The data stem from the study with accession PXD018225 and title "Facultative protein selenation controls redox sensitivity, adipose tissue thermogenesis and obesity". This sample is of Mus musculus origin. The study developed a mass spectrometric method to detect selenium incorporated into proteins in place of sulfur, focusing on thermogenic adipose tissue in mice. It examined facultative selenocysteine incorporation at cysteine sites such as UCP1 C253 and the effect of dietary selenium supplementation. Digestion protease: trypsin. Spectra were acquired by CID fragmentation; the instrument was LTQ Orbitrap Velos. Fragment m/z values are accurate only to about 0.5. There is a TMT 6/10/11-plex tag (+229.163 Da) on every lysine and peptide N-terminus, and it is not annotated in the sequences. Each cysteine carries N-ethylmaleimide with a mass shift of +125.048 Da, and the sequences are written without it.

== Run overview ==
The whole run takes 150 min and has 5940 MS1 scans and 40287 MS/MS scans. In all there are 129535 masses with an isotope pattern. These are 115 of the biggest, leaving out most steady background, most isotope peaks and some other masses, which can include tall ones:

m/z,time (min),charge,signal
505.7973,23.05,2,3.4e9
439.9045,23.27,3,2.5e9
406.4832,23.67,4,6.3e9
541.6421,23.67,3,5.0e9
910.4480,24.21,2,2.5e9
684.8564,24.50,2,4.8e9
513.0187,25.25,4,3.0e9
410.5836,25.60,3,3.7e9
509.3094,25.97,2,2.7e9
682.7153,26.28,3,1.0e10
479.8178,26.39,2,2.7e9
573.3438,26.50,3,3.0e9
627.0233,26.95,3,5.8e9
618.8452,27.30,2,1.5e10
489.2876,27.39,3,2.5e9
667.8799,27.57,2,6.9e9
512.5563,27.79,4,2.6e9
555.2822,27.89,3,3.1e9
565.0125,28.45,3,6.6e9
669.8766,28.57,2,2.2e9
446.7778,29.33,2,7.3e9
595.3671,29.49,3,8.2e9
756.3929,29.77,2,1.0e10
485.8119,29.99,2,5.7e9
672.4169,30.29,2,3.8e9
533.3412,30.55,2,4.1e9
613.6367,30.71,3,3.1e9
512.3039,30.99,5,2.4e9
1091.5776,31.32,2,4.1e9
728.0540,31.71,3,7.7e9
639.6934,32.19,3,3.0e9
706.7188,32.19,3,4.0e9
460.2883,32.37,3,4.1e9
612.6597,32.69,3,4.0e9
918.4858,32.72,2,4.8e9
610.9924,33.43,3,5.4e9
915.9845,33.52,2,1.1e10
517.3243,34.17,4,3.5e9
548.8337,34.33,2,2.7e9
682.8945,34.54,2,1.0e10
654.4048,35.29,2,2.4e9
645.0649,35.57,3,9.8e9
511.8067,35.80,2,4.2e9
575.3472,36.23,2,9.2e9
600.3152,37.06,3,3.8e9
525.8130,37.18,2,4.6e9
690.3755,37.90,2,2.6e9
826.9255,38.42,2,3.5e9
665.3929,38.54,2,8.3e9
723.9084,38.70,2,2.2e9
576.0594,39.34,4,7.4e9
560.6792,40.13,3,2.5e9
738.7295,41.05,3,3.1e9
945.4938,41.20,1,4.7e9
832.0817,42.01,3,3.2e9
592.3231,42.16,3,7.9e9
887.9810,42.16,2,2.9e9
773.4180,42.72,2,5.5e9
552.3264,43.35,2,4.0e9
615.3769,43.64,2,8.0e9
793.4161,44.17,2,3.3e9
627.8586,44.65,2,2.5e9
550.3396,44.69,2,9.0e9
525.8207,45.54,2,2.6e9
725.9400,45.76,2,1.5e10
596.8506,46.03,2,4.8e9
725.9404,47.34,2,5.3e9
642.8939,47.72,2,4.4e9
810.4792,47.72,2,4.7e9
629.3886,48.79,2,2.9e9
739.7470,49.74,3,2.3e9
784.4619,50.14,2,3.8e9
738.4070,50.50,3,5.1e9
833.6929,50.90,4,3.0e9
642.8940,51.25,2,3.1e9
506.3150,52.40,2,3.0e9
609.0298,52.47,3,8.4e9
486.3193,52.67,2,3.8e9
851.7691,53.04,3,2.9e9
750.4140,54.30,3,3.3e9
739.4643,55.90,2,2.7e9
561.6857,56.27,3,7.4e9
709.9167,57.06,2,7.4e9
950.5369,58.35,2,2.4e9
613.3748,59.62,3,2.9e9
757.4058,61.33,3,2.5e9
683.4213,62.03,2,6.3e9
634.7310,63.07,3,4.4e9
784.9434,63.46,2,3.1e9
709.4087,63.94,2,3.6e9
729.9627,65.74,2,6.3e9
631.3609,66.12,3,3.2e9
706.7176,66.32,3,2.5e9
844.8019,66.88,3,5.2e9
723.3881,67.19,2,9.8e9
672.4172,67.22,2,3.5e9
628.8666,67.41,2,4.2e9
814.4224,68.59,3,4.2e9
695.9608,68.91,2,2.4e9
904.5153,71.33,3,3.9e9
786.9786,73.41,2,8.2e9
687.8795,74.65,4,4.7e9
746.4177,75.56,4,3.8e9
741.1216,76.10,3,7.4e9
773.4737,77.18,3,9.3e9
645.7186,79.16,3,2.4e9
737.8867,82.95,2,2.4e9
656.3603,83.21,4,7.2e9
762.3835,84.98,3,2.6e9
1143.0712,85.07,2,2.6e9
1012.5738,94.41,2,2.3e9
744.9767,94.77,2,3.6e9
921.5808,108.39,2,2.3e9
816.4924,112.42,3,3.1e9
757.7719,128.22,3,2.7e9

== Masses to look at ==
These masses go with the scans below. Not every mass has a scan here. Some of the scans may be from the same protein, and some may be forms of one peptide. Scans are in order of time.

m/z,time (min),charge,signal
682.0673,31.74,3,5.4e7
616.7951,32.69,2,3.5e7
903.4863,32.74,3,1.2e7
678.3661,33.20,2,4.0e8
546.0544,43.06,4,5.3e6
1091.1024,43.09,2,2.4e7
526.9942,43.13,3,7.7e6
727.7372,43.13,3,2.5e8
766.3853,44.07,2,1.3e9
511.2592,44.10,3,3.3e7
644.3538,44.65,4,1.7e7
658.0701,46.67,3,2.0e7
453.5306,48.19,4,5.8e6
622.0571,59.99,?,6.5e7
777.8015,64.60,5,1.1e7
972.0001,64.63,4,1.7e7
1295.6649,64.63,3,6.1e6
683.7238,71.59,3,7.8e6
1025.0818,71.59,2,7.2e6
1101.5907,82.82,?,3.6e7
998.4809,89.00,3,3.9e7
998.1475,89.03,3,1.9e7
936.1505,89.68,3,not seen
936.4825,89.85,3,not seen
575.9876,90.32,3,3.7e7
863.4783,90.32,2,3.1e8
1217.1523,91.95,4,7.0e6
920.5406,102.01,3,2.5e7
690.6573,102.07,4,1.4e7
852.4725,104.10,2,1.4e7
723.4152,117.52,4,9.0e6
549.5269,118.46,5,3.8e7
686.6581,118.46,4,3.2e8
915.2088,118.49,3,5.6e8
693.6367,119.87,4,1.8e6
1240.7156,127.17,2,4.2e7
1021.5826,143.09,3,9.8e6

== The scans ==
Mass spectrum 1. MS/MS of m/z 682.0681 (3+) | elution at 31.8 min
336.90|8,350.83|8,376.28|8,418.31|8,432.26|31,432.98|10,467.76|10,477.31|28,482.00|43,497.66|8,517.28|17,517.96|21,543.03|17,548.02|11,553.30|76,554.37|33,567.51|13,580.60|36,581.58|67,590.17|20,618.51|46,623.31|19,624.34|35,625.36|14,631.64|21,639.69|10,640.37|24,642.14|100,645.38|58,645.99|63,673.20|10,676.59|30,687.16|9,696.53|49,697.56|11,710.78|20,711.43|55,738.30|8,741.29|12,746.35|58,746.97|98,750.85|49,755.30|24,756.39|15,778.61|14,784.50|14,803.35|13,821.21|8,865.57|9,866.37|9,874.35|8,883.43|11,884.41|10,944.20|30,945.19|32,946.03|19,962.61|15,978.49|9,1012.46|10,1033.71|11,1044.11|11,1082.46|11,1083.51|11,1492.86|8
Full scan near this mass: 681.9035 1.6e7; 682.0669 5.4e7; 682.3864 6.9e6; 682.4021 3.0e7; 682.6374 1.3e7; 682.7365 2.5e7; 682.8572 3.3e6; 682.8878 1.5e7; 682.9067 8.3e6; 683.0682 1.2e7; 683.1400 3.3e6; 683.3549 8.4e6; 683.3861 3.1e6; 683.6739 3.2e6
Possible peptides:
  KLYVAQQMAPPSPR (0.99)
Explained peaks: [(553.30, "y5"), (624.34, "y6 +A"), (755.30, "y7 +M"), (883.43, "y8 +Q"), (1082.46, "y10 +AQ"), (673.20, "y12^2+ +YV"), (350.83, "b2^2+ +KL"), (432.26, "b3^2+ +Y"), (962.61, "b4 +V"), (482.00, "b4^2+"), (1033.71, "b5 +A"), (517.28, "b5^2+"), (581.58, "b6^2+ +Q"), (645.38, "b7^2+ +Q"), (710.78, "b8^2+ +M"), (746.35, "b9^2+ +A"), (866.37, "y8-NH3"), (554.37, "y5 iso1"), (625.36, "y6 iso1")]

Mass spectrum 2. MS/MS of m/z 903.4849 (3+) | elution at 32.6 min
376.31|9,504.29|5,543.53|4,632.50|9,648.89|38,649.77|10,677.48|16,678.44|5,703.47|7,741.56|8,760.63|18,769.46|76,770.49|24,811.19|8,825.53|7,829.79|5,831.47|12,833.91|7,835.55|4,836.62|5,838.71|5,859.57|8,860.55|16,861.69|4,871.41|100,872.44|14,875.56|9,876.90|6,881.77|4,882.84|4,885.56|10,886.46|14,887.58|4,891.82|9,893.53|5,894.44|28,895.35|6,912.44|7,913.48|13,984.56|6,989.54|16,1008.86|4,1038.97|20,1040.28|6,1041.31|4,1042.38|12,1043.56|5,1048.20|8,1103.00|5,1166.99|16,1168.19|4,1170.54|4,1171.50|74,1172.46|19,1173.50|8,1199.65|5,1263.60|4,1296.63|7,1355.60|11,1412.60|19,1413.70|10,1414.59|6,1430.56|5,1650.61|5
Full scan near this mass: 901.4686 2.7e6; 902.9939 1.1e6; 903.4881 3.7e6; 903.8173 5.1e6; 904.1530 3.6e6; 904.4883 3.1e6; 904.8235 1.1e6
Possible peptides:
  AAQLQGDEEPSGPPLSAQAQQK (0.99)
Explained peaks: [(376.31, "y1 +K"), (504.29, "y2 +Q"), (632.50, "y3 +Q"), (703.47, "y4 +A"), (831.47, "y5 +Q"), (989.54, "y7 +SA"), (1199.65, "y9 +PL"), (1296.63, "y10 +P"), (648.89, "y10^2+"), (677.48, "y11^2+ +G"), (769.46, "y13^2+ +PS"), (833.91, "y14^2+ +E"), (984.56, "y17^2+ +GDE"), (913.48, "b7"), (1042.38, "b8 +E"), (1171.50, "b9 +E"), (1355.60, "b11 +PS"), (1412.60, "b12 +G"), (860.55, "b15^2+ +PPL"), (1038.97, "b19^2+"), (1103.00, "b20^2+ +Q"), (1166.99, "b21^2+ +Q"), (760.63, "y13-H2O^2+"), (885.56, "y6-NH3 or a7"), (1043.56, "b8 iso1"), (1172.46, "b9 iso1"), (1413.70, "b12 iso1")]

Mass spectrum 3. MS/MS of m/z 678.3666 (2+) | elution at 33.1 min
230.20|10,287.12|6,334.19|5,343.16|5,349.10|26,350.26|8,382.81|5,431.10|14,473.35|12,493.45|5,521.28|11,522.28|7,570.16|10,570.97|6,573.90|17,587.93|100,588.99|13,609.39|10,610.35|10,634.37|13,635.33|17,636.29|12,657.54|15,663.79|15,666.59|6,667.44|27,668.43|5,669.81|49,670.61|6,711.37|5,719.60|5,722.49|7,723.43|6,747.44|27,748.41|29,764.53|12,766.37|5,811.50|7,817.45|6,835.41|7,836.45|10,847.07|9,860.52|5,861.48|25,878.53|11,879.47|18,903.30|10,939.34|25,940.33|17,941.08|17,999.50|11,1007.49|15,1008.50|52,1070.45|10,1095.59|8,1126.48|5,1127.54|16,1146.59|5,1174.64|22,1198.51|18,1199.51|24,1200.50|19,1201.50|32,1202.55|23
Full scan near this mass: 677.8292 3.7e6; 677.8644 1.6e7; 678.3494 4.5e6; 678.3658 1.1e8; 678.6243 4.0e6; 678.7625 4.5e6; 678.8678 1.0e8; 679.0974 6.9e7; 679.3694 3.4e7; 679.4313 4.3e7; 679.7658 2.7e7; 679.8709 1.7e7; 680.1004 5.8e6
Possible peptides:
  GAYLLMESSR (0.99)
Explained peaks: [(349.10, "y3 +SSR"), (609.39, "y5 +ME"), (722.49, "y6 +L"), (835.41, "y7 +L"), (287.12, "b1 +G"), (521.28, "b3 +AY"), (634.37, "b4 +L"), (747.44, "b5 +L"), (878.53, "b6 +M"), (1007.49, "b7 +E"), (817.45, "y7-H2O"), (860.52, "b6-H2O"), (493.45, "a3"), (669.81, "prec-H2O^2+"), (350.26, "y3 iso1")]

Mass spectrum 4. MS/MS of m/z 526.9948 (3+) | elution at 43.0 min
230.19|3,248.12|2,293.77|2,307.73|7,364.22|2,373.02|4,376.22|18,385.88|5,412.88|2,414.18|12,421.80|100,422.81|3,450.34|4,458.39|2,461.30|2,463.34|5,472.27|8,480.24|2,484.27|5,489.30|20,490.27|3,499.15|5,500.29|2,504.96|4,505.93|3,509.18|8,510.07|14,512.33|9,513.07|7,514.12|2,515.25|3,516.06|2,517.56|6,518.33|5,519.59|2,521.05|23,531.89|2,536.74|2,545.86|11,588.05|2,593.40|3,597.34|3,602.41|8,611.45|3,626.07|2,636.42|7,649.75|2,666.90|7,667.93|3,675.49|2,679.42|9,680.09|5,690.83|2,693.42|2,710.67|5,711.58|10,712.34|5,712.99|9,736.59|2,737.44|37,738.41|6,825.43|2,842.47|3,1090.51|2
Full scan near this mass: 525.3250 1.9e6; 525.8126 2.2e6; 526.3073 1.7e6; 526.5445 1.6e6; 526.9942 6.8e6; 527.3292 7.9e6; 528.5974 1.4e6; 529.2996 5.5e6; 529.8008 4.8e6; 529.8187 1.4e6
Possible peptides:
  RVEIDTFIK (0.99)
Explained peaks: [(376.22, "y1 +K"), (489.30, "y2 +I"), (636.42, "y3 +F"), (737.44, "y4 +T"), (307.73, "b3^2+ +RVE"), (364.22, "b4^2+ +I"), (842.47, "b5 +D"), (421.80, "b5^2+"), (1090.51, "b7 +TF"), (545.86, "b7^2+"), (602.41, "b8^2+ +I"), (472.27, "b6^2+ or y2-NH3"), (521.05, "prec-H2O^3+"), (490.27, "y2 iso1"), (738.41, "y4 iso1")]

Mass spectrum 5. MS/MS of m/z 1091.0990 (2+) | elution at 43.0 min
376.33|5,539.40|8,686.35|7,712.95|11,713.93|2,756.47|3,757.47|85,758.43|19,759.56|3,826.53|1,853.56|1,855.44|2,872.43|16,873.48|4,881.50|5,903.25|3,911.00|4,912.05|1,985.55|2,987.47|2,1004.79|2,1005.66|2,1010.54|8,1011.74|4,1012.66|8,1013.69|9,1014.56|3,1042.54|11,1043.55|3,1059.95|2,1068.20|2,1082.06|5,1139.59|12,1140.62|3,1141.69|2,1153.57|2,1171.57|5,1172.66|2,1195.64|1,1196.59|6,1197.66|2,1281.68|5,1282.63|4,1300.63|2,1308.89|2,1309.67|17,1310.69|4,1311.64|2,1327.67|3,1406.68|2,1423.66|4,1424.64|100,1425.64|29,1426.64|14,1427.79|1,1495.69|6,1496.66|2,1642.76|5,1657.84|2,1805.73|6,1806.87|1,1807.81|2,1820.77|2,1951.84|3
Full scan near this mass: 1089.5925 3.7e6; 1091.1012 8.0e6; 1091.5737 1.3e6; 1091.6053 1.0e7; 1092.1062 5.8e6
Possible peptides:
  MYKEEGLN[Deamidated]AFYK (0.99)
Explained peaks: [(376.33, "y1 +K"), (539.40, "y2 +Y"), (686.35, "y3 +F"), (757.47, "y4 +A"), (872.43, "y5 +N[Deamidated]"), (1042.54, "y7 +GL"), (1171.57, "y8 +E"), (1300.63, "y9 +E"), (911.00, "y11^2+ +YK"), (881.50, "b3 +MYK"), (1010.54, "b4 +E"), (1139.59, "b5 +E"), (1196.59, "b6 +G"), (1309.67, "b7 +L"), (1424.64, "b8 +N[Deamidated]"), (712.95, "b8^2+"), (1495.69, "b9 +A"), (1642.76, "b10 +F"), (855.44, "y5-NH3"), (1153.57, "y8-H2O"), (1406.68, "b8-H2O"), (1281.68, "a7"), (1082.06, "prec-H2O^2+"), (758.43, "y4 iso1"), (873.48, "y5 iso1"), (1043.55, "y7 iso1"), (1140.62, "b5 iso1"), (1172.66, "y8 iso1"), (1197.66, "b6 iso1"), (1310.69, "b7 iso1"), (1425.64, "b8 iso1"), (1496.66, "b9 iso1")]

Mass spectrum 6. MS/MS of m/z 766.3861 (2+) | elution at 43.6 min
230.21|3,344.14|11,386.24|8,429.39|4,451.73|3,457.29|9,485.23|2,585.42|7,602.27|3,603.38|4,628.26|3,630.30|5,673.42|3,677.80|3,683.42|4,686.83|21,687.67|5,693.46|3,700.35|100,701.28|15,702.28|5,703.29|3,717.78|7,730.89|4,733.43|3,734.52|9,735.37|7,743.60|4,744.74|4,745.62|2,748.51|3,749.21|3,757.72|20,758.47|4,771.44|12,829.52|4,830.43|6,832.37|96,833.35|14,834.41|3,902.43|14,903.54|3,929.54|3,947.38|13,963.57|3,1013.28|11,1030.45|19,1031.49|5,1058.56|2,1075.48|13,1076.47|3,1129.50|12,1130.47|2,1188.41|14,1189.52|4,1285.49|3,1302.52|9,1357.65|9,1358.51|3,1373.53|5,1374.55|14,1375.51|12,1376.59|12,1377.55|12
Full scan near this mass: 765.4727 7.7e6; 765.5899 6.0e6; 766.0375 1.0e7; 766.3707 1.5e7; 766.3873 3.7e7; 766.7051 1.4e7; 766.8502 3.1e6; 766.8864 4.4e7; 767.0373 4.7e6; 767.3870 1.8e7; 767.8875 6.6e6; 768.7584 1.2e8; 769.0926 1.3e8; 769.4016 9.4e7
Possible peptides:
  NLQDAMQVCR (0.99)
Explained peaks: [(630.30, "y4"), (832.37, "y6 +AM"), (947.38, "y7 +D"), (1075.48, "y8 +Q"), (1188.41, "y9 +L"), (344.14, "b1 +N"), (457.29, "b2 +L"), (585.42, "b3 +Q"), (700.35, "b4 +D"), (771.44, "b5 +A"), (902.43, "b6 +M"), (1030.45, "b7 +Q"), (1129.50, "b8 +V"), (1357.65, "b9 +C"), (485.23, "y3-NH3"), (683.42, "b4-NH3"), (429.39, "a2"), (701.28, "b4 iso1"), (833.35, "y6 iso1"), (903.54, "b6 iso1"), (1031.49, "b7 iso1"), (1076.47, "y8 iso1"), (1130.47, "b8 iso1"), (1189.52, "y9 iso1"), (1358.51, "b9 iso1")]

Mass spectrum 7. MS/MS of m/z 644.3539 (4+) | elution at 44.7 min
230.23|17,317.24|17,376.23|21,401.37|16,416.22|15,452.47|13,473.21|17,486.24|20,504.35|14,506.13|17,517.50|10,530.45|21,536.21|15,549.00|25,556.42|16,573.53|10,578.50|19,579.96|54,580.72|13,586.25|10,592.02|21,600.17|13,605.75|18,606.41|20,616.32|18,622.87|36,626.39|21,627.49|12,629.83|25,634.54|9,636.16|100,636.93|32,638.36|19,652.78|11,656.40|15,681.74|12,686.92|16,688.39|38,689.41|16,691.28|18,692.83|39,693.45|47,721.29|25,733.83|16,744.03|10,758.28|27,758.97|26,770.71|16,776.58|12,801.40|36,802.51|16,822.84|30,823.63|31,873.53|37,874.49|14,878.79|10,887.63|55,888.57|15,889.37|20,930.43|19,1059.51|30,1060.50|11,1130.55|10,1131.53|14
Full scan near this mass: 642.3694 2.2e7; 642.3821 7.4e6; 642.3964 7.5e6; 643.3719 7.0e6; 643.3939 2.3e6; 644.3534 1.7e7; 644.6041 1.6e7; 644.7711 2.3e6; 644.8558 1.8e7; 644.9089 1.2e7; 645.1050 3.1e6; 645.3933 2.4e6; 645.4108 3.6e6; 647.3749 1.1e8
Possible peptides:
  TM[Oxidation]EINPENPIMEELRKR (0.80)
  TMEINPENPIM[Oxidation]EELRKR (0.15)
Explained peaks, taking the likeliest candidate: [(688.39, "y3 +RKR"), (801.40, "y4 +L"), (401.37, "y4^2+"), (930.43, "y5 +E"), (1059.51, "y6 +E"), (652.78, "y8^2+ +IM"), (636.16, "b9^2+"), (692.83, "b10^2+ +I"), (887.63, "b13^2+ +MEE"), (758.28, "b11^2+ or y10^2+"), (822.84, "b12^2+ or y11^2+"), (689.41, "y3 iso1"), (802.51, "y4 iso1")]

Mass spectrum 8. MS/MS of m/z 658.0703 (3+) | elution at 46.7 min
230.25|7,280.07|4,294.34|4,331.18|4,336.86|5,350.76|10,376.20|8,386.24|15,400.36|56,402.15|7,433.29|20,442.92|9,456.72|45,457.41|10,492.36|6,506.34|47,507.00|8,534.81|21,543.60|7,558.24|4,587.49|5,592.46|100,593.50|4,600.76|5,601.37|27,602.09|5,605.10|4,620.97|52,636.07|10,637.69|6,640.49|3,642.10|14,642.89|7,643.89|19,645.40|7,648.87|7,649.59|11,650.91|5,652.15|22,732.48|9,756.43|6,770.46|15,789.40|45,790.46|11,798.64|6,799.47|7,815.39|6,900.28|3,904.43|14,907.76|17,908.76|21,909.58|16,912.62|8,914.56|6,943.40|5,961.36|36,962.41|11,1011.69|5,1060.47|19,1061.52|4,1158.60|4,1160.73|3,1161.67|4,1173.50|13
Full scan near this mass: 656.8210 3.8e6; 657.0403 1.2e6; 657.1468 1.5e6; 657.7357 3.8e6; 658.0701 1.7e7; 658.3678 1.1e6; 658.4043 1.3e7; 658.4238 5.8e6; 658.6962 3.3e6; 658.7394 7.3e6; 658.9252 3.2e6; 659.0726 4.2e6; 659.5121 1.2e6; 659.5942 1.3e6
Possible peptides:
  KLVIVGDGACGK (0.99)
Explained peaks: [(376.20, "y1 +K"), (433.29, "y2 +G"), (331.18, "y3^2+ +C"), (732.48, "y4 +A"), (789.40, "y5 +G"), (904.43, "y6 +D"), (961.36, "y7 +G"), (1060.47, "y8 +V"), (1173.50, "y9 +I"), (294.34, "b1^2+ +K"), (350.76, "b2^2+ +L"), (400.36, "b3^2+ +V"), (912.62, "b4 +I"), (456.72, "b4^2+"), (1011.69, "b5 +V"), (506.34, "b5^2+"), (534.81, "b6^2+ +G"), (592.46, "b7^2+ +D"), (620.97, "b8^2+ +G"), (770.46, "b10^2+ +AC"), (943.40, "y7-H2O"), (652.15, "prec-H2O^3+"), (790.46, "y5 iso1"), (962.41, "y7 iso1"), (1061.52, "y8 iso1")]

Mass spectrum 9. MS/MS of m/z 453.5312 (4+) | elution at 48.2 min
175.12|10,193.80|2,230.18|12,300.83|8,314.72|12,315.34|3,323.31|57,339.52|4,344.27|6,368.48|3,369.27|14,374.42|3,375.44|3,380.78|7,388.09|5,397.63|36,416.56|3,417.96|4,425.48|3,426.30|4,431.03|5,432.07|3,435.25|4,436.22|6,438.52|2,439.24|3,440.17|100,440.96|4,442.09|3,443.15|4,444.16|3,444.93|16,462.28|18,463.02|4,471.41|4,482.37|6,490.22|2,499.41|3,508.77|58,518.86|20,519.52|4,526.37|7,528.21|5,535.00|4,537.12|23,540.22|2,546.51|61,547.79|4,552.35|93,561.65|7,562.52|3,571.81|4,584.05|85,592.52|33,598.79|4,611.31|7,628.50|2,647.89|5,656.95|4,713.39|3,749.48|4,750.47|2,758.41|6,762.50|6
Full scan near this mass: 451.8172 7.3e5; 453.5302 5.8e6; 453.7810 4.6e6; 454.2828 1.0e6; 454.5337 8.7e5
Possible peptides:
  RLEFLYDKLR (0.99)
Explained peaks: [(175.12, "y1 +R"), (323.31, "y3^2+ +KL"), (462.28, "y5^2+ +YD"), (518.86, "y6^2+ +L"), (592.52, "y7^2+ +F"), (499.41, "b2 +RL"), (314.72, "b3^2+ +E"), (444.93, "b5^2+ +FL"), (584.05, "b7^2+ +YD"), (508.77, "b8^3+ +K"), (546.51, "b9^3+ +L"), (471.41, "a2")]

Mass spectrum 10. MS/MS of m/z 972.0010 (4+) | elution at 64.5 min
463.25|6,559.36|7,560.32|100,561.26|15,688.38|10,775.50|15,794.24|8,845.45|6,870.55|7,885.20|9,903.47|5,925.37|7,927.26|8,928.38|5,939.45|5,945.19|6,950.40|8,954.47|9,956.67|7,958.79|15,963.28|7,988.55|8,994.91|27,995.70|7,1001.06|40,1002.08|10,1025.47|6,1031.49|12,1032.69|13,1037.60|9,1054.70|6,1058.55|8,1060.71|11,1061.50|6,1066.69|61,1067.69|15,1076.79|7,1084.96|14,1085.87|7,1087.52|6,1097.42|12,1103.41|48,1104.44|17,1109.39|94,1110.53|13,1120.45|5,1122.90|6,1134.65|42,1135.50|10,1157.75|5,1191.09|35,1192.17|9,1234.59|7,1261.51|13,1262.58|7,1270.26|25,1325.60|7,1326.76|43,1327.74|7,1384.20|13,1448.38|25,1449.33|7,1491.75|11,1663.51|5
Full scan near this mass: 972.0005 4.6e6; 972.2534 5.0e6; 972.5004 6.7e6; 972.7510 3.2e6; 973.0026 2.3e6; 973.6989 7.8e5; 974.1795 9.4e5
Possible peptides:
  EMPGSNIESSPEVEERPAVLSALDQSQSQPSK (0.99)
Explained peaks: [(463.25, "y2 +SK"), (560.32, "y3 +P"), (688.38, "y4 +Q"), (775.50, "y5 +S"), (903.47, "y6 +Q"), (845.45, "b6"), (1087.52, "b8 +IE"), (1261.51, "b10 +SS"), (1001.06, "b16^2+"), (1084.96, "b18^2+ +PA"), (1134.65, "b19^2+ +V"), (1191.09, "b20^2+ +L"), (1234.59, "b21^2+ +S"), (1270.26, "b22^2+ +A"), (1326.76, "b23^2+ +L"), (1384.20, "b24^2+ +D"), (1448.38, "b25^2+ +Q"), (1491.75, "b26^2+ +S"), (1663.51, "b29^2+ +QSQ"), (559.36, "a3"), (561.26, "y3 iso1"), (1262.58, "b10 iso1")]

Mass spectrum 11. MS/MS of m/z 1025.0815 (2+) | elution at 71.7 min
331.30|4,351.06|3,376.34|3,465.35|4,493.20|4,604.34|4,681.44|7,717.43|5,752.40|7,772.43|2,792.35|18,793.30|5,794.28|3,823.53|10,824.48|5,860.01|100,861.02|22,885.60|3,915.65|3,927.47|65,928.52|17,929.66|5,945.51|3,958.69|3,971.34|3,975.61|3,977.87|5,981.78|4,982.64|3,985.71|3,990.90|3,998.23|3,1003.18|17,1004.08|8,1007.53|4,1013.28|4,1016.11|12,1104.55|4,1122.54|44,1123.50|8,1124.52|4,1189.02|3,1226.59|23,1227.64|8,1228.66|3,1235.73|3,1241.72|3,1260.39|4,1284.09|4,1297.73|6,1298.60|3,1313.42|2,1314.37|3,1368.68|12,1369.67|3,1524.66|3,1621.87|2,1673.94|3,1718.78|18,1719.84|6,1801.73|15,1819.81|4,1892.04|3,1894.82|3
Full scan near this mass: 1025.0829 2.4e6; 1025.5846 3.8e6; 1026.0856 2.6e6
Possible peptides:
  TPPGVAAPSDPLLCK (0.99)
Explained peaks: [(376.34, "y1 +K"), (604.34, "y2 +C"), (717.43, "y3 +L"), (927.47, "y5 +PL"), (1226.59, "y8 +PSD"), (1297.73, "y9 +A"), (1368.68, "y10 +A"), (1524.66, "y12 +GV"), (1621.87, "y13 +P"), (1718.78, "y14 +P"), (860.01, "y14^2+"), (331.30, "b1 +T"), (681.44, "b5"), (752.40, "b6 +A"), (823.53, "b7 +A"), (1007.53, "b9 +PS"), (1122.54, "b10 +D"), (1673.94, "b14"), (1104.55, "b10-H2O"), (1016.11, "prec-H2O^2+"), (824.48, "b7 iso1"), (928.52, "y5 iso1"), (1123.50, "b10 iso1"), (1227.64, "y8 iso1"), (1298.60, "y9 iso1"), (1369.67, "y10 iso1"), (1719.84, "y14 iso1")]

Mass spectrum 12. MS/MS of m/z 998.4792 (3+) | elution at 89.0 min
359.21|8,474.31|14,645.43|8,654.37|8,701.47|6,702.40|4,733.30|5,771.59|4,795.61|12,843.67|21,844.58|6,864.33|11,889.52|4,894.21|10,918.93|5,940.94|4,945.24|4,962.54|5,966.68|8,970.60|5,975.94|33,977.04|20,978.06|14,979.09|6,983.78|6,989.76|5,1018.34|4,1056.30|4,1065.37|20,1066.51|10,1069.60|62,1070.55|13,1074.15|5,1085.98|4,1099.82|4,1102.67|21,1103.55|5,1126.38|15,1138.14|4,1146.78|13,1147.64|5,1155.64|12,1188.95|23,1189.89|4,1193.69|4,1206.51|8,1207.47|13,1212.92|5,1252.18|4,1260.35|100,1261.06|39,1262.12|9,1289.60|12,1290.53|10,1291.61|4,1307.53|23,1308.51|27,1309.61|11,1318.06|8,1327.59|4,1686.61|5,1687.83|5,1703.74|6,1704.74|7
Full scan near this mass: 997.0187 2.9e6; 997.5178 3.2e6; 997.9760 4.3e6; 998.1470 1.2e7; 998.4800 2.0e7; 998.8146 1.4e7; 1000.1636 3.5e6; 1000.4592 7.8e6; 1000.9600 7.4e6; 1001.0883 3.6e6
Possible peptides:
  GAVFEGCGMTPN[Deamidated]ANPSQIYNIDPSR (0.45)
  GAVFEGCGMTPNANPSQIYNIDPSR picked at isotope +1 (0.20)
  GAVFEGCGMTPNAN[Deamidated]PSQIYNIDPSR (0.15)
  GAVFEGCGMTPNANPSQ[Deamidated]IYNIDPSR (0.05)
  anything else (0.15)
Explained peaks, taking the likeliest candidate: [(359.21, "y3 +PSR"), (474.31, "y4 +D"), (864.33, "y7 +YNI"), (1289.60, "y11"), (645.43, "y11^2+"), (894.21, "y16^2+"), (1102.67, "y19^2+ +CGM"), (733.30, "b5"), (1018.34, "b7 +GC"), (1206.51, "b9 +GM"), (1307.53, "b10 +T"), (1704.74, "b14"), (1065.37, "b18^2+"), (1146.78, "b19^2+ +Y"), (1260.35, "b21^2+ +NI"), (1318.06, "b22^2+ +D"), (1138.14, "b19-H2O^2+"), (795.61, "y14^2+ or b13^2+"), (843.67, "y15^2+ or b14-H2O^2+"), (1290.53, "y11 iso1")]

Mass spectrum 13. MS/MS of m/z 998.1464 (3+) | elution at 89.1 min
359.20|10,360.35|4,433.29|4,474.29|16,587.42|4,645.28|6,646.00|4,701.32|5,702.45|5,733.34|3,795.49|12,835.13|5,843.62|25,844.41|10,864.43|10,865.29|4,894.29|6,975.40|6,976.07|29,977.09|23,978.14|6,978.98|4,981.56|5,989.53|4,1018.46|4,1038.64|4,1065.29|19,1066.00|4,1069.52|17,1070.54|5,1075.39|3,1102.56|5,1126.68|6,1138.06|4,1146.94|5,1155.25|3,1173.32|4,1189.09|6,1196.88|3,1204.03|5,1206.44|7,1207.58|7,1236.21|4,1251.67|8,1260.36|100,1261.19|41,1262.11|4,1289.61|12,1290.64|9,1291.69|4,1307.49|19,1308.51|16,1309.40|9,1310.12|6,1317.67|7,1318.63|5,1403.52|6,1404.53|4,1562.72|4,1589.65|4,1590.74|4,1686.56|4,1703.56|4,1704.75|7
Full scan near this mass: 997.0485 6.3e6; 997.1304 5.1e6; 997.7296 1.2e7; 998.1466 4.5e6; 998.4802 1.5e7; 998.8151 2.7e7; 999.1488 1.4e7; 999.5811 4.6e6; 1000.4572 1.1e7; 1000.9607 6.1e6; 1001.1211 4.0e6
Possible peptides:
  GAVFEGCGMTPNANPSQIYNIDPSR (0.99)
Explained peaks: [(359.20, "y3 +PSR"), (474.29, "y4 +D"), (587.42, "y5 +I"), (701.32, "y6 +N"), (864.43, "y7 +Y"), (1289.61, "y11"), (1403.52, "y12 +N"), (733.34, "b5"), (1018.46, "b7 +GC"), (1075.39, "b8 +G"), (1206.44, "b9 +M"), (1307.49, "b10 +T"), (1589.65, "b13 +PNA"), (1703.56, "b14 +N"), (1065.29, "b18^2+"), (1260.36, "b21^2+ +YNI"), (1317.67, "b22^2+ +D"), (843.62, "y15^2+ or b14-H2O^2+"), (865.29, "y7 iso1"), (1290.64, "y11 iso1"), (1308.51, "b10 iso1"), (1590.74, "b13 iso1")]

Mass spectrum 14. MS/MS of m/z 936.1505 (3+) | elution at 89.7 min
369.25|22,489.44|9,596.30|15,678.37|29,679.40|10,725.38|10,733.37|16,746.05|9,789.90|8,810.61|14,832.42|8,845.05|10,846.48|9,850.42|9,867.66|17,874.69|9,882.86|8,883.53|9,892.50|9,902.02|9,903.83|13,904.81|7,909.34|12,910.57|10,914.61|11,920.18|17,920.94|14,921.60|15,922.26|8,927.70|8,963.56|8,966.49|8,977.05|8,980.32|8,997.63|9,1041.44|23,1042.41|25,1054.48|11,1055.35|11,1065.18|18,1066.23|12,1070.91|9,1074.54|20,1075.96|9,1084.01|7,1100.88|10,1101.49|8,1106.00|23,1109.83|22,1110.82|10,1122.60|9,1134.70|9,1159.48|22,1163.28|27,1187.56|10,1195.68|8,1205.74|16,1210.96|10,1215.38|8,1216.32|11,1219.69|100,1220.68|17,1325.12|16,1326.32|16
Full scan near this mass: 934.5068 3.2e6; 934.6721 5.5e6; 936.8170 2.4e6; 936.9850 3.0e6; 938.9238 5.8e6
Possible peptides:
  TFAEPGPISNNDFLCIHGGIPPR (0.99)
Explained peaks: [(369.25, "y3 +PPR"), (596.30, "y6 +GGI"), (733.37, "y7 +H"), (846.48, "y8 +I"), (1074.54, "y9 +C"), (1187.56, "y10 +L"), (725.38, "y12^2+ +DF"), (882.86, "y15^2+ +SNN"), (1065.18, "y19^2+"), (678.37, "b4"), (832.42, "b6 +PG"), (810.61, "b13^2+"), (1106.00, "b17^2+"), (1134.70, "b18^2+ +G"), (1163.28, "b19^2+ +G"), (1219.69, "b20^2+ +I"), (1101.49, "a9")]

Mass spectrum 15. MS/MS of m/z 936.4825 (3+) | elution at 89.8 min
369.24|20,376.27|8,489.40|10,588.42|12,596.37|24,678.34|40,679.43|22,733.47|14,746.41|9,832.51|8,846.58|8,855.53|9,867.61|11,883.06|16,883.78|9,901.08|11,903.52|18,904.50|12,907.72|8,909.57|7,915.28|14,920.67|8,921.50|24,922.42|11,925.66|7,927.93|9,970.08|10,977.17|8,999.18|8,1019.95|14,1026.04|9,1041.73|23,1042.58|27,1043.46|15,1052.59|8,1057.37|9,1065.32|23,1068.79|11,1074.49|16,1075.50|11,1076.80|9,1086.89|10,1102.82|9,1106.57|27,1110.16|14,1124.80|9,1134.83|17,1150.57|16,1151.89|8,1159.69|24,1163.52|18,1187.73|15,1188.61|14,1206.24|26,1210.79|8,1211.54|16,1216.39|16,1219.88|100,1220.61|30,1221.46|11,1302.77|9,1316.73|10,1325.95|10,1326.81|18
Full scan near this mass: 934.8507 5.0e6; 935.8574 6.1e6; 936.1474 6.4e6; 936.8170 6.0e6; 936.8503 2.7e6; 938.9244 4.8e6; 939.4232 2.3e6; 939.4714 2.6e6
Possible peptides:
  TFAEPGPISNNDFLCIHGGIPPR picked at isotope +1 (0.95)
Explained peaks: [(369.24, "y3 +PPR"), (596.37, "y6 +GGI"), (733.47, "y7 +H"), (846.58, "y8 +I"), (1074.49, "y9 +C"), (1187.73, "y10 +L"), (883.06, "y15^2+"), (1065.32, "y19^2+"), (678.34, "b4"), (832.51, "b6 +PG"), (1042.58, "b8 +PI"), (1134.83, "b18^2+"), (1163.52, "b19^2+ +G"), (1219.88, "b20^2+ +I"), (1316.73, "b22^2+ +PP"), (1210.79, "b20-H2O^2+"), (1043.46, "b8 iso1"), (1075.50, "y9 iso1"), (1188.61, "y10 iso1")]

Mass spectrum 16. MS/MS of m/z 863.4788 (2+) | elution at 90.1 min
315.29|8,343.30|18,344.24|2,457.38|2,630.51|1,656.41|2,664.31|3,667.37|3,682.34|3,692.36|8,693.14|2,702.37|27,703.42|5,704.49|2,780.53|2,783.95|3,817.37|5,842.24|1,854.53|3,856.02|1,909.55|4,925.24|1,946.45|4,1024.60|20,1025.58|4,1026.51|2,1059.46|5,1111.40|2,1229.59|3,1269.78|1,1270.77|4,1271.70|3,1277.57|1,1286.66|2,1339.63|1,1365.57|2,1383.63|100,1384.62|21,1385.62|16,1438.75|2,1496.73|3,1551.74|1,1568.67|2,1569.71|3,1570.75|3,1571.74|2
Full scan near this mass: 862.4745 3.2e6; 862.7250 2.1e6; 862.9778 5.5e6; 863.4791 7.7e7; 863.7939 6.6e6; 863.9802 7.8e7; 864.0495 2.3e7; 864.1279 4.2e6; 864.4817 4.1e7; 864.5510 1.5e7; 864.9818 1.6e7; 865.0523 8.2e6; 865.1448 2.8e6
Possible peptides:
  IPGGIIEDSCVLR (0.99)
Explained peaks: [(702.37, "y5"), (817.37, "y6 +D"), (946.45, "y7 +E"), (1059.46, "y8 +I"), (1229.59, "y10 +GI"), (1286.66, "y11 +G"), (1383.63, "y12 +P"), (692.36, "y12^2+"), (343.30, "b1 +I"), (667.37, "b5"), (780.53, "b6 +I"), (909.55, "b7 +E"), (1024.60, "b8 +D"), (1339.63, "b10 +SC"), (1438.75, "b11 +V"), (315.29, "a1"), (854.53, "prec-H2O^2+"), (703.42, "y5 iso1"), (1025.58, "b8 iso1"), (1384.62, "y12 iso1")]

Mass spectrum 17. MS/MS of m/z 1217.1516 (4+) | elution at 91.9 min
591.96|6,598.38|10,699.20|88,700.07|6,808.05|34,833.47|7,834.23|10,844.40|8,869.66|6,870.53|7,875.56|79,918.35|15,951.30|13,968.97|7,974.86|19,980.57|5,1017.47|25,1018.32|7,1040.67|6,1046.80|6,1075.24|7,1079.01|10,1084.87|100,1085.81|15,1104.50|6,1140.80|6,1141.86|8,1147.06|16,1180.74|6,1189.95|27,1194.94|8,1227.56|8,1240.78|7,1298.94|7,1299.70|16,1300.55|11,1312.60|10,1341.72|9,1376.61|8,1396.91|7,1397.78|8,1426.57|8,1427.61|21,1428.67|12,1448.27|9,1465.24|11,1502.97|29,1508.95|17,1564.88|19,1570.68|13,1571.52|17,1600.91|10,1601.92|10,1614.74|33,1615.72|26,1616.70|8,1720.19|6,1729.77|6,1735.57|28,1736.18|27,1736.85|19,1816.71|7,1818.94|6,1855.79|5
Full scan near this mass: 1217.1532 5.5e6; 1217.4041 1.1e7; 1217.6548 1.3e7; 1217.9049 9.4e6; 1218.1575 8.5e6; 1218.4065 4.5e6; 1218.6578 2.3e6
Possible peptides:
  IALALNKVDGPDVALKDSDQVAQSDGEESPAAEEQLLGER (0.90)
Explained peaks: [(844.40, "y7"), (1299.70, "y12"), (1614.74, "y15 +GEE"), (808.05, "y15^2+"), (1729.77, "y16 +D"), (1816.71, "y17 +S"), (1600.91, "y28^2+"), (1735.57, "y31^2+ +GPD"), (598.38, "b4"), (591.96, "b7^2+ +LNK"), (1396.91, "b9 +VD"), (699.20, "b9^2+"), (833.47, "b12^2+ +GPD"), (1312.60, "b19^2+"), (1376.61, "b20^2+ +Q"), (1017.47, "b23^3+ +VAQ"), (1084.87, "b25^3+ +SD"), (918.35, "b14^2+ or b20^3+"), (974.86, "b22^3+ or b15^2+"), (1341.72, "b33^3+ or y34-H2O^3+"), (1300.55, "y12 iso1"), (1397.78, "b9 iso1"), (1615.72, "y15 iso1")]

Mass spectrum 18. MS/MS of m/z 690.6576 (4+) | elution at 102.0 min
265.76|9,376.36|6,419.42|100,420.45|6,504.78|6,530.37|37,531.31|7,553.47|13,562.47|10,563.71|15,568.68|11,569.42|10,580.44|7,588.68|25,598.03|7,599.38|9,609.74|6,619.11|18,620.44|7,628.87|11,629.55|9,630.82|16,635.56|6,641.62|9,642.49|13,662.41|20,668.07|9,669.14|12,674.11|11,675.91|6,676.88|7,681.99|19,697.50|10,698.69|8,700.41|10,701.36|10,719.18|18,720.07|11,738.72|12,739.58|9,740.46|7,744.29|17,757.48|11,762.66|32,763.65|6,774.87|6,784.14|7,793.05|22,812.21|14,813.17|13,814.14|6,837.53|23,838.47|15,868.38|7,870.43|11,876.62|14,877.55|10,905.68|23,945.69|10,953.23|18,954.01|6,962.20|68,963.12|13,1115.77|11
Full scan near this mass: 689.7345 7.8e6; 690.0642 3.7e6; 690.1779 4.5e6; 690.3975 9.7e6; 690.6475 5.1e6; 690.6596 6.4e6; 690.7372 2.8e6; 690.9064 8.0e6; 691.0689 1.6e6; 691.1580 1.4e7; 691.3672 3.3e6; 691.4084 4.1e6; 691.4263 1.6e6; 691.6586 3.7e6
Possible peptides:
  QILLGPNTGLSGGM[Oxidation]PGALPPLPGK (0.90)
Explained peaks: [(376.36, "y1 +K"), (530.37, "y3 +PG"), (265.76, "y3^2+"), (837.53, "y6 +PPL"), (419.42, "y6^2+"), (719.18, "y13^2+"), (762.66, "y14^2+ +S"), (697.50, "b4"), (793.05, "b14^2+"), (870.43, "b16^2+ +PG"), (905.68, "b17^2+ +A"), (962.20, "b18^2+ +L"), (1115.77, "b21^2+ +PPL"), (784.14, "b14-H2O^2+"), (953.23, "b18-H2O^2+"), (531.31, "y3 iso1"), (838.47, "y6 iso1")]

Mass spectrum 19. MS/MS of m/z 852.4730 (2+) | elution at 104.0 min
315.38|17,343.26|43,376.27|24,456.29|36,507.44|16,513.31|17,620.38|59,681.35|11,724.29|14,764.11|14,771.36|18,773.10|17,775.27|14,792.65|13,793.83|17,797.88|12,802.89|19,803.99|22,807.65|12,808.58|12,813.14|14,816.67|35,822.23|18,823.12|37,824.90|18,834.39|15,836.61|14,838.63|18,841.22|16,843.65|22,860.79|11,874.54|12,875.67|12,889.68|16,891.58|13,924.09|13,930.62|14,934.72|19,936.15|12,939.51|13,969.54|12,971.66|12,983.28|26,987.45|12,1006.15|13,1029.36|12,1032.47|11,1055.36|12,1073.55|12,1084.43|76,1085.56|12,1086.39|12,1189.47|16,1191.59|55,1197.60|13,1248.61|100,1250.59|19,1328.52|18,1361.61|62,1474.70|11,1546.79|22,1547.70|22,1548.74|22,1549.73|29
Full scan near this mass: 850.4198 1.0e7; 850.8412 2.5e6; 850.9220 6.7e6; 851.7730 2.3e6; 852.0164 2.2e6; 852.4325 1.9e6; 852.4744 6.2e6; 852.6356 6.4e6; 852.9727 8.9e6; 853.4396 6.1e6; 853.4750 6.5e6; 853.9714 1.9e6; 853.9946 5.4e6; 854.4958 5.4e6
Possible peptides:
  LLGPCMDIMK (0.99)
Explained peaks: [(376.27, "y1 +K"), (507.44, "y2 +M"), (620.38, "y3 +I"), (1191.59, "y7"), (1248.61, "y8 +G"), (1361.61, "y9 +L"), (681.35, "y9^2+"), (343.26, "b1 +L"), (456.29, "b2 +L"), (513.31, "b3 +G"), (969.54, "b6 +PCM"), (1084.43, "b7 +D"), (1197.60, "b8 +I"), (1328.52, "b9 +M"), (315.38, "a1"), (843.65, "prec-H2O^2+"), (1085.56, "b7 iso1")]

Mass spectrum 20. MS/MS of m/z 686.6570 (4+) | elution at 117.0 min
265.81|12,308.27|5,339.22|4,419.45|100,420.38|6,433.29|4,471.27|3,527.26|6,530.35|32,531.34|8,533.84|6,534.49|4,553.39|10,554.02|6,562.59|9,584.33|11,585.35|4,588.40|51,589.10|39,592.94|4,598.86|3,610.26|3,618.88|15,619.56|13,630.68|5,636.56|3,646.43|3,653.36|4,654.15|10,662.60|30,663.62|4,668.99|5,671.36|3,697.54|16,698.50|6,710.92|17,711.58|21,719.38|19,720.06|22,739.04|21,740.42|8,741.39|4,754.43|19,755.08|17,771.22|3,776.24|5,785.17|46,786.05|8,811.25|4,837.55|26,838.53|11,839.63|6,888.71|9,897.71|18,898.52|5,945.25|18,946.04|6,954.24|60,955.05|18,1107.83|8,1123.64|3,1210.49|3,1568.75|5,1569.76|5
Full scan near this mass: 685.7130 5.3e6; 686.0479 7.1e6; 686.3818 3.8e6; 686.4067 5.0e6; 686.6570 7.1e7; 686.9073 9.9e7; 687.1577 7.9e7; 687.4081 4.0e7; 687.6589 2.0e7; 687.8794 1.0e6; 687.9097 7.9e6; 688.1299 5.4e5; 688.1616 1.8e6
Compared with scan 18, the neutral mass is about 16.00 Da lighter. The peaks in common include scan 18's b4, y3, y3^2+, y6 and y6^2+. Moved by the same mass, divided by the ion's charge: that scan's b14^2+ to 785.17, b17^2+ to 897.71, b18^2+ to 954.24, b21^2+ to 1107.83, y13^2+ to 710.92.
Possible peptides:
  QILLGPNTGLSGGMPGALPPLPGK (0.99)
Explained peaks: [(433.29, "y2 +GK"), (530.35, "y3 +P"), (265.81, "y3^2+"), (740.42, "y5 +PL"), (837.55, "y6 +P"), (419.45, "y6^2+"), (588.40, "y10^2+"), (654.15, "y11^2+ +M"), (710.92, "y13^2+ +GG"), (811.25, "y15^2+ +LS"), (471.27, "b2 +QI"), (584.33, "b3 +L"), (697.54, "b4 +L"), (1123.64, "b9"), (562.59, "b9^2+"), (618.88, "b10^2+ +L"), (662.60, "b11^2+ +S"), (719.38, "b13^2+ +GG"), (1568.75, "b14 +M"), (785.17, "b14^2+"), (897.71, "b17^2+ +PGA"), (954.24, "b18^2+ +L"), (1107.83, "b21^2+ +PPL"), (888.71, "b17-H2O^2+"), (945.25, "b18-H2O^2+"), (754.43, "b5 or y14^2+"), (531.34, "y3 iso1"), (585.35, "b3 iso1"), (698.50, "b4 iso1"), (741.39, "y5 iso1"), (838.53, "y6 iso1"), (1569.76, "b14 iso1")]

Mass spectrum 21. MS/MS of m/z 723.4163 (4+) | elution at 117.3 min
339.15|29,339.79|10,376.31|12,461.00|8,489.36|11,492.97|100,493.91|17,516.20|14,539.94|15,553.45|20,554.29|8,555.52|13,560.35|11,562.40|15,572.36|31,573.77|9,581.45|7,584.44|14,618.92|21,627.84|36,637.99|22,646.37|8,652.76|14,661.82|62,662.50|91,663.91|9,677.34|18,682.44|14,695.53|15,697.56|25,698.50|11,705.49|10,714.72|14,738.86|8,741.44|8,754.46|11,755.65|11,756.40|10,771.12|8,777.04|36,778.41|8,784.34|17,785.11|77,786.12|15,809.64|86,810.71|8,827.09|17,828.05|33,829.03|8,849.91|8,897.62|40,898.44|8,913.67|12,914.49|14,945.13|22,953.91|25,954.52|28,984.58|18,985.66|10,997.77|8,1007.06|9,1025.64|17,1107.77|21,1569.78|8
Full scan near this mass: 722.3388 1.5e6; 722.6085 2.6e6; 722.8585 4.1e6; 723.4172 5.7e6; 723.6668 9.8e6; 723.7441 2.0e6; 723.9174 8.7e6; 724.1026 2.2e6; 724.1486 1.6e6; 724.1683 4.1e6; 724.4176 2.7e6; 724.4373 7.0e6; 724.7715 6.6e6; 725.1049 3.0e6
Relative to scan 18, the neutral mass is about 131.03 Da heavier. Recurring here: that scan's b4. Shifted by that mass, divided by the ion's charge: scan 18's y13^2+ to 784.34 (y14^2+ here), y14^2+ to 828.05 (y15^2+ here).
Possible peptides:
  QILLGPNTGLSGGMPGALPPLPGKM[Oxidation] (0.90)
Explained peaks: [(677.34, "y4"), (339.15, "y4^2+"), (984.58, "y7 +PPL"), (492.97, "y7^2+"), (661.82, "y11^2+"), (756.40, "y13^2+ +GM"), (784.34, "y14^2+ +G"), (828.05, "y15^2+ +S"), (584.44, "b3 +QIL"), (697.56, "b4 +L"), (754.46, "b5 +G"), (785.11, "b14^2+"), (897.62, "b17^2+ +PGA"), (953.91, "b18^2+ +L"), (1107.77, "b21^2+ +PPL"), (945.13, "b18-H2O^2+"), (562.40, "y3-H2O or b9^2+"), (698.50, "b4 iso1"), (985.66, "y7 iso1")]

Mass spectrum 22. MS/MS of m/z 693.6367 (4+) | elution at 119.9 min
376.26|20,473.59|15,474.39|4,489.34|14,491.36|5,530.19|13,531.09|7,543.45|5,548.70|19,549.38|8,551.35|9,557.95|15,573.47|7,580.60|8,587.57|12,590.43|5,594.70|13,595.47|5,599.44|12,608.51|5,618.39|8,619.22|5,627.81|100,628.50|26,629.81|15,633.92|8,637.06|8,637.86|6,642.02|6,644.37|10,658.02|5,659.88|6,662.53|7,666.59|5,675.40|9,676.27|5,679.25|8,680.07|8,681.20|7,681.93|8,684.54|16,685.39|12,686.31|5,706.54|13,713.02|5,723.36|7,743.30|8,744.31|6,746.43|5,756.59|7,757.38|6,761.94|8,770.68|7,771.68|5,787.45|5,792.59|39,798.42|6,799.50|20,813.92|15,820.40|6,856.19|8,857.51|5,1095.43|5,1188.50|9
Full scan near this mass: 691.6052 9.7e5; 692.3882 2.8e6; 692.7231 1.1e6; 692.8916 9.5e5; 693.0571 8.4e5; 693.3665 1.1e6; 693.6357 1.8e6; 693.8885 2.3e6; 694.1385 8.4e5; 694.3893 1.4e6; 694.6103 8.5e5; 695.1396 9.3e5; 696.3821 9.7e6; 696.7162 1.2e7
Possible peptides:
  EAQQLFLEPEVLDPESVELK (0.99)
Explained peaks: [(376.26, "y1 +K"), (489.34, "y2 +L"), (618.39, "y3 +E"), (629.81, "y9^2+"), (792.59, "y12^2+ +PEV"), (799.50, "b5"), (1188.50, "b8 +FLE"), (813.92, "b12^2+"), (787.45, "y5-NH3"), (530.19, "a3 or b7^2+")]

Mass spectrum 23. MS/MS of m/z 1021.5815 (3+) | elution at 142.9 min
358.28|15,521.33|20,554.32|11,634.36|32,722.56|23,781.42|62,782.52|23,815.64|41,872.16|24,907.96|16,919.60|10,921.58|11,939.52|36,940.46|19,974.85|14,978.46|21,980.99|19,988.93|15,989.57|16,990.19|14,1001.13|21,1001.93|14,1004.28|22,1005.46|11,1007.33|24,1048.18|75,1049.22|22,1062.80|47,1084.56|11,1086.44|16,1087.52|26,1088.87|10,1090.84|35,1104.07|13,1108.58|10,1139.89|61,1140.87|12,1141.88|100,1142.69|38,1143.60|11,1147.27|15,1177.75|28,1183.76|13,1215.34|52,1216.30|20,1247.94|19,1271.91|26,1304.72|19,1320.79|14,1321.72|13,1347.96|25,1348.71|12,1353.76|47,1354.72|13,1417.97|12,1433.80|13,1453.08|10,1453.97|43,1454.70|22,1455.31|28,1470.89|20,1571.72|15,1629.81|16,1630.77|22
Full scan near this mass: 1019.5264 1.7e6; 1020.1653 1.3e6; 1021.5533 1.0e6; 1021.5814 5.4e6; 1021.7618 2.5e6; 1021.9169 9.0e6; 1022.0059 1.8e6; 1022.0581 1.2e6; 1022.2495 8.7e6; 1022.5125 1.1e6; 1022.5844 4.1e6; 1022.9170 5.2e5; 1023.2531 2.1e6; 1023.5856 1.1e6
Possible peptides:
  QYLFPETLVIGEKFPMAAISPPR (0.99)
Explained peaks: [(939.52, "y9"), (1086.44, "y10 +F"), (722.56, "y11^2+ +K"), (1629.81, "y13 +GE"), (815.64, "y13^2+"), (872.16, "y14^2+ +I"), (978.46, "y16^2+ +LV"), (1141.88, "y19^2+ +PET"), (1215.34, "y20^2+ +F"), (1271.91, "y21^2+ +L"), (358.28, "b1 +Q"), (521.33, "b2 +Y"), (634.36, "b3 +L"), (781.42, "b4 +F"), (1007.33, "b6 +PE"), (1108.58, "b7 +T"), (1320.79, "b9 +LV"), (1433.80, "b10 +I"), (988.93, "b13^2+ +GEK"), (1062.80, "b14^2+ +F"), (1247.94, "b18^2+"), (1304.72, "b19^2+ +I"), (1347.96, "b20^2+ +S"), (921.58, "y15^2+ or y9-H2O"), (782.52, "b4 iso1"), (940.46, "y9 iso1"), (1321.72, "b9 iso1")]

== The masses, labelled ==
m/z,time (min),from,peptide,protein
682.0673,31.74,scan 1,KLYVAQQMAPPSPR,Rbms2
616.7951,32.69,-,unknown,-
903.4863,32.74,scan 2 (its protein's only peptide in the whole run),AAQLQGDEEPSGPPLSAQAQQK,Pre-mRNA-splicing factor ATP-dependent RNA helicase DHX16 (Q80TX4) (rests on one peptide)
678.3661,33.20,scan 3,GAYLLMESSR,Mgll
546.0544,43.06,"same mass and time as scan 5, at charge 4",MYKEEGLN[Deamidated]AFYK,Slc25a3
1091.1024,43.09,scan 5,MYKEEGLN[Deamidated]AFYK,Slc25a3
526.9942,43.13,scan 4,RVEIDTFIK,Usp20
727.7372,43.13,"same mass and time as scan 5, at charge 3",MYKEEGLN[Deamidated]AFYK,Slc25a3
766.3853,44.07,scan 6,NLQDAMQVCR,Cct3
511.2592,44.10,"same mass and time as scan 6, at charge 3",NLQDAMQVCR,Cct3
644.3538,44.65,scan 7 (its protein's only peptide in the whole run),TM[Oxidation]EINPENPIMEELRKR (site uncertain),Uncharacterized protein (Q922F6) (rests on one peptide)
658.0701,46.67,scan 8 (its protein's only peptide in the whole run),KLVIVGDGACGK,Rhoa (or a close relative) (rests on one peptide)
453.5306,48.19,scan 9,RLEFLYDKLR,Sec31a
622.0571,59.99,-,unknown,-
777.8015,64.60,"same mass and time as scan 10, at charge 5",EMPGSNIESSPEVEERPAVLSALDQSQSQPSK,Srrm2
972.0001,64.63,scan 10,EMPGSNIESSPEVEERPAVLSALDQSQSQPSK,Srrm2
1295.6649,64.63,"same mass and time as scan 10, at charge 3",EMPGSNIESSPEVEERPAVLSALDQSQSQPSK,Srrm2
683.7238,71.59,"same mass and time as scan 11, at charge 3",TPPGVAAPSDPLLCK,Rbms2
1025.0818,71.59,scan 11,TPPGVAAPSDPLLCK,Rbms2
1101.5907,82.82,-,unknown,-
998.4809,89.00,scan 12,GAVFEGCGMTPN[Deamidated]ANPSQIYNIDPSR (modification uncertain),Sars2
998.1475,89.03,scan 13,GAVFEGCGMTPNANPSQIYNIDPSR,Sars2
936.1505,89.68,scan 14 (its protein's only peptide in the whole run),TFAEPGPISNNDFLCIHGGIPPR,Usp33 (rests on one peptide)
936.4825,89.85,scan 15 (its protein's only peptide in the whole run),TFAEPGPISNNDFLCIHGGIPPR picked at isotope +1,Usp33 (rests on one peptide)
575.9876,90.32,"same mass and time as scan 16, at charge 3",IPGGIIEDSCVLR,Cct3
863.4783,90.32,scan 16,IPGGIIEDSCVLR,Cct3
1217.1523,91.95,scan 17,IALALNKVDGPDVALKDSDQVAQSDGEESPAAEEQLLGER,Sec31a
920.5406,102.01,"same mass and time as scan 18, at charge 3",QILLGPNTGLSGGM[Oxidation]PGALPPLPGK,Tomm22
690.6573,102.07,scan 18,QILLGPNTGLSGGM[Oxidation]PGALPPLPGK,Tomm22
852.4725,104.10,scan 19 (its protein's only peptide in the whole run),LLGPCMDIMK,Prkar2a (rests on one peptide)
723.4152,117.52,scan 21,QILLGPNTGLSGGMPGALPPLPGKM[Oxidation],Tomm22
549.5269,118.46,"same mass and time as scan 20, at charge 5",QILLGPNTGLSGGMPGALPPLPGK,Tomm22
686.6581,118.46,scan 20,QILLGPNTGLSGGMPGALPPLPGK,Tomm22
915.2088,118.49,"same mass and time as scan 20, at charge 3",QILLGPNTGLSGGMPGALPPLPGK,Tomm22
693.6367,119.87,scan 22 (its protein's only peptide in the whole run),EAQQLFLEPEVLDPESVELK,Fen1 (rests on one peptide)
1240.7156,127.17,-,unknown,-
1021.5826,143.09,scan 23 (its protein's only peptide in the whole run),QYLFPETLVIGEKFPMAAISPPR,Mgat2 (rests on one peptide)

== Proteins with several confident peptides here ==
- Scans 1 and 11: 2 peptides of RNA-binding motif, single-stranded-interacting protein 2 (Rbms2, Q8VC70). These scans cover residues 22-35 and 204-218 of its 383 residues.
- Scans 6 and 16: 2 peptides of T-complex protein 1 subunit gamma (Cct3, P80318). These scans cover residues 204-216 and 390-399 of its 545 residues.
- Scans 9 and 17: 2 peptides of Protein transport protein Sec31A (Sec31a, Q3UPL0). These scans cover residues 503-542 and 1159-1168 of its 1230 residues.
- Scans 18, 20 and 21: 2 peptides of Mitochondrial import receptor subunit TOM22 homolog (Tomm22, Q9CPQ3). These scans cover residues 118-142 of its 142 residues.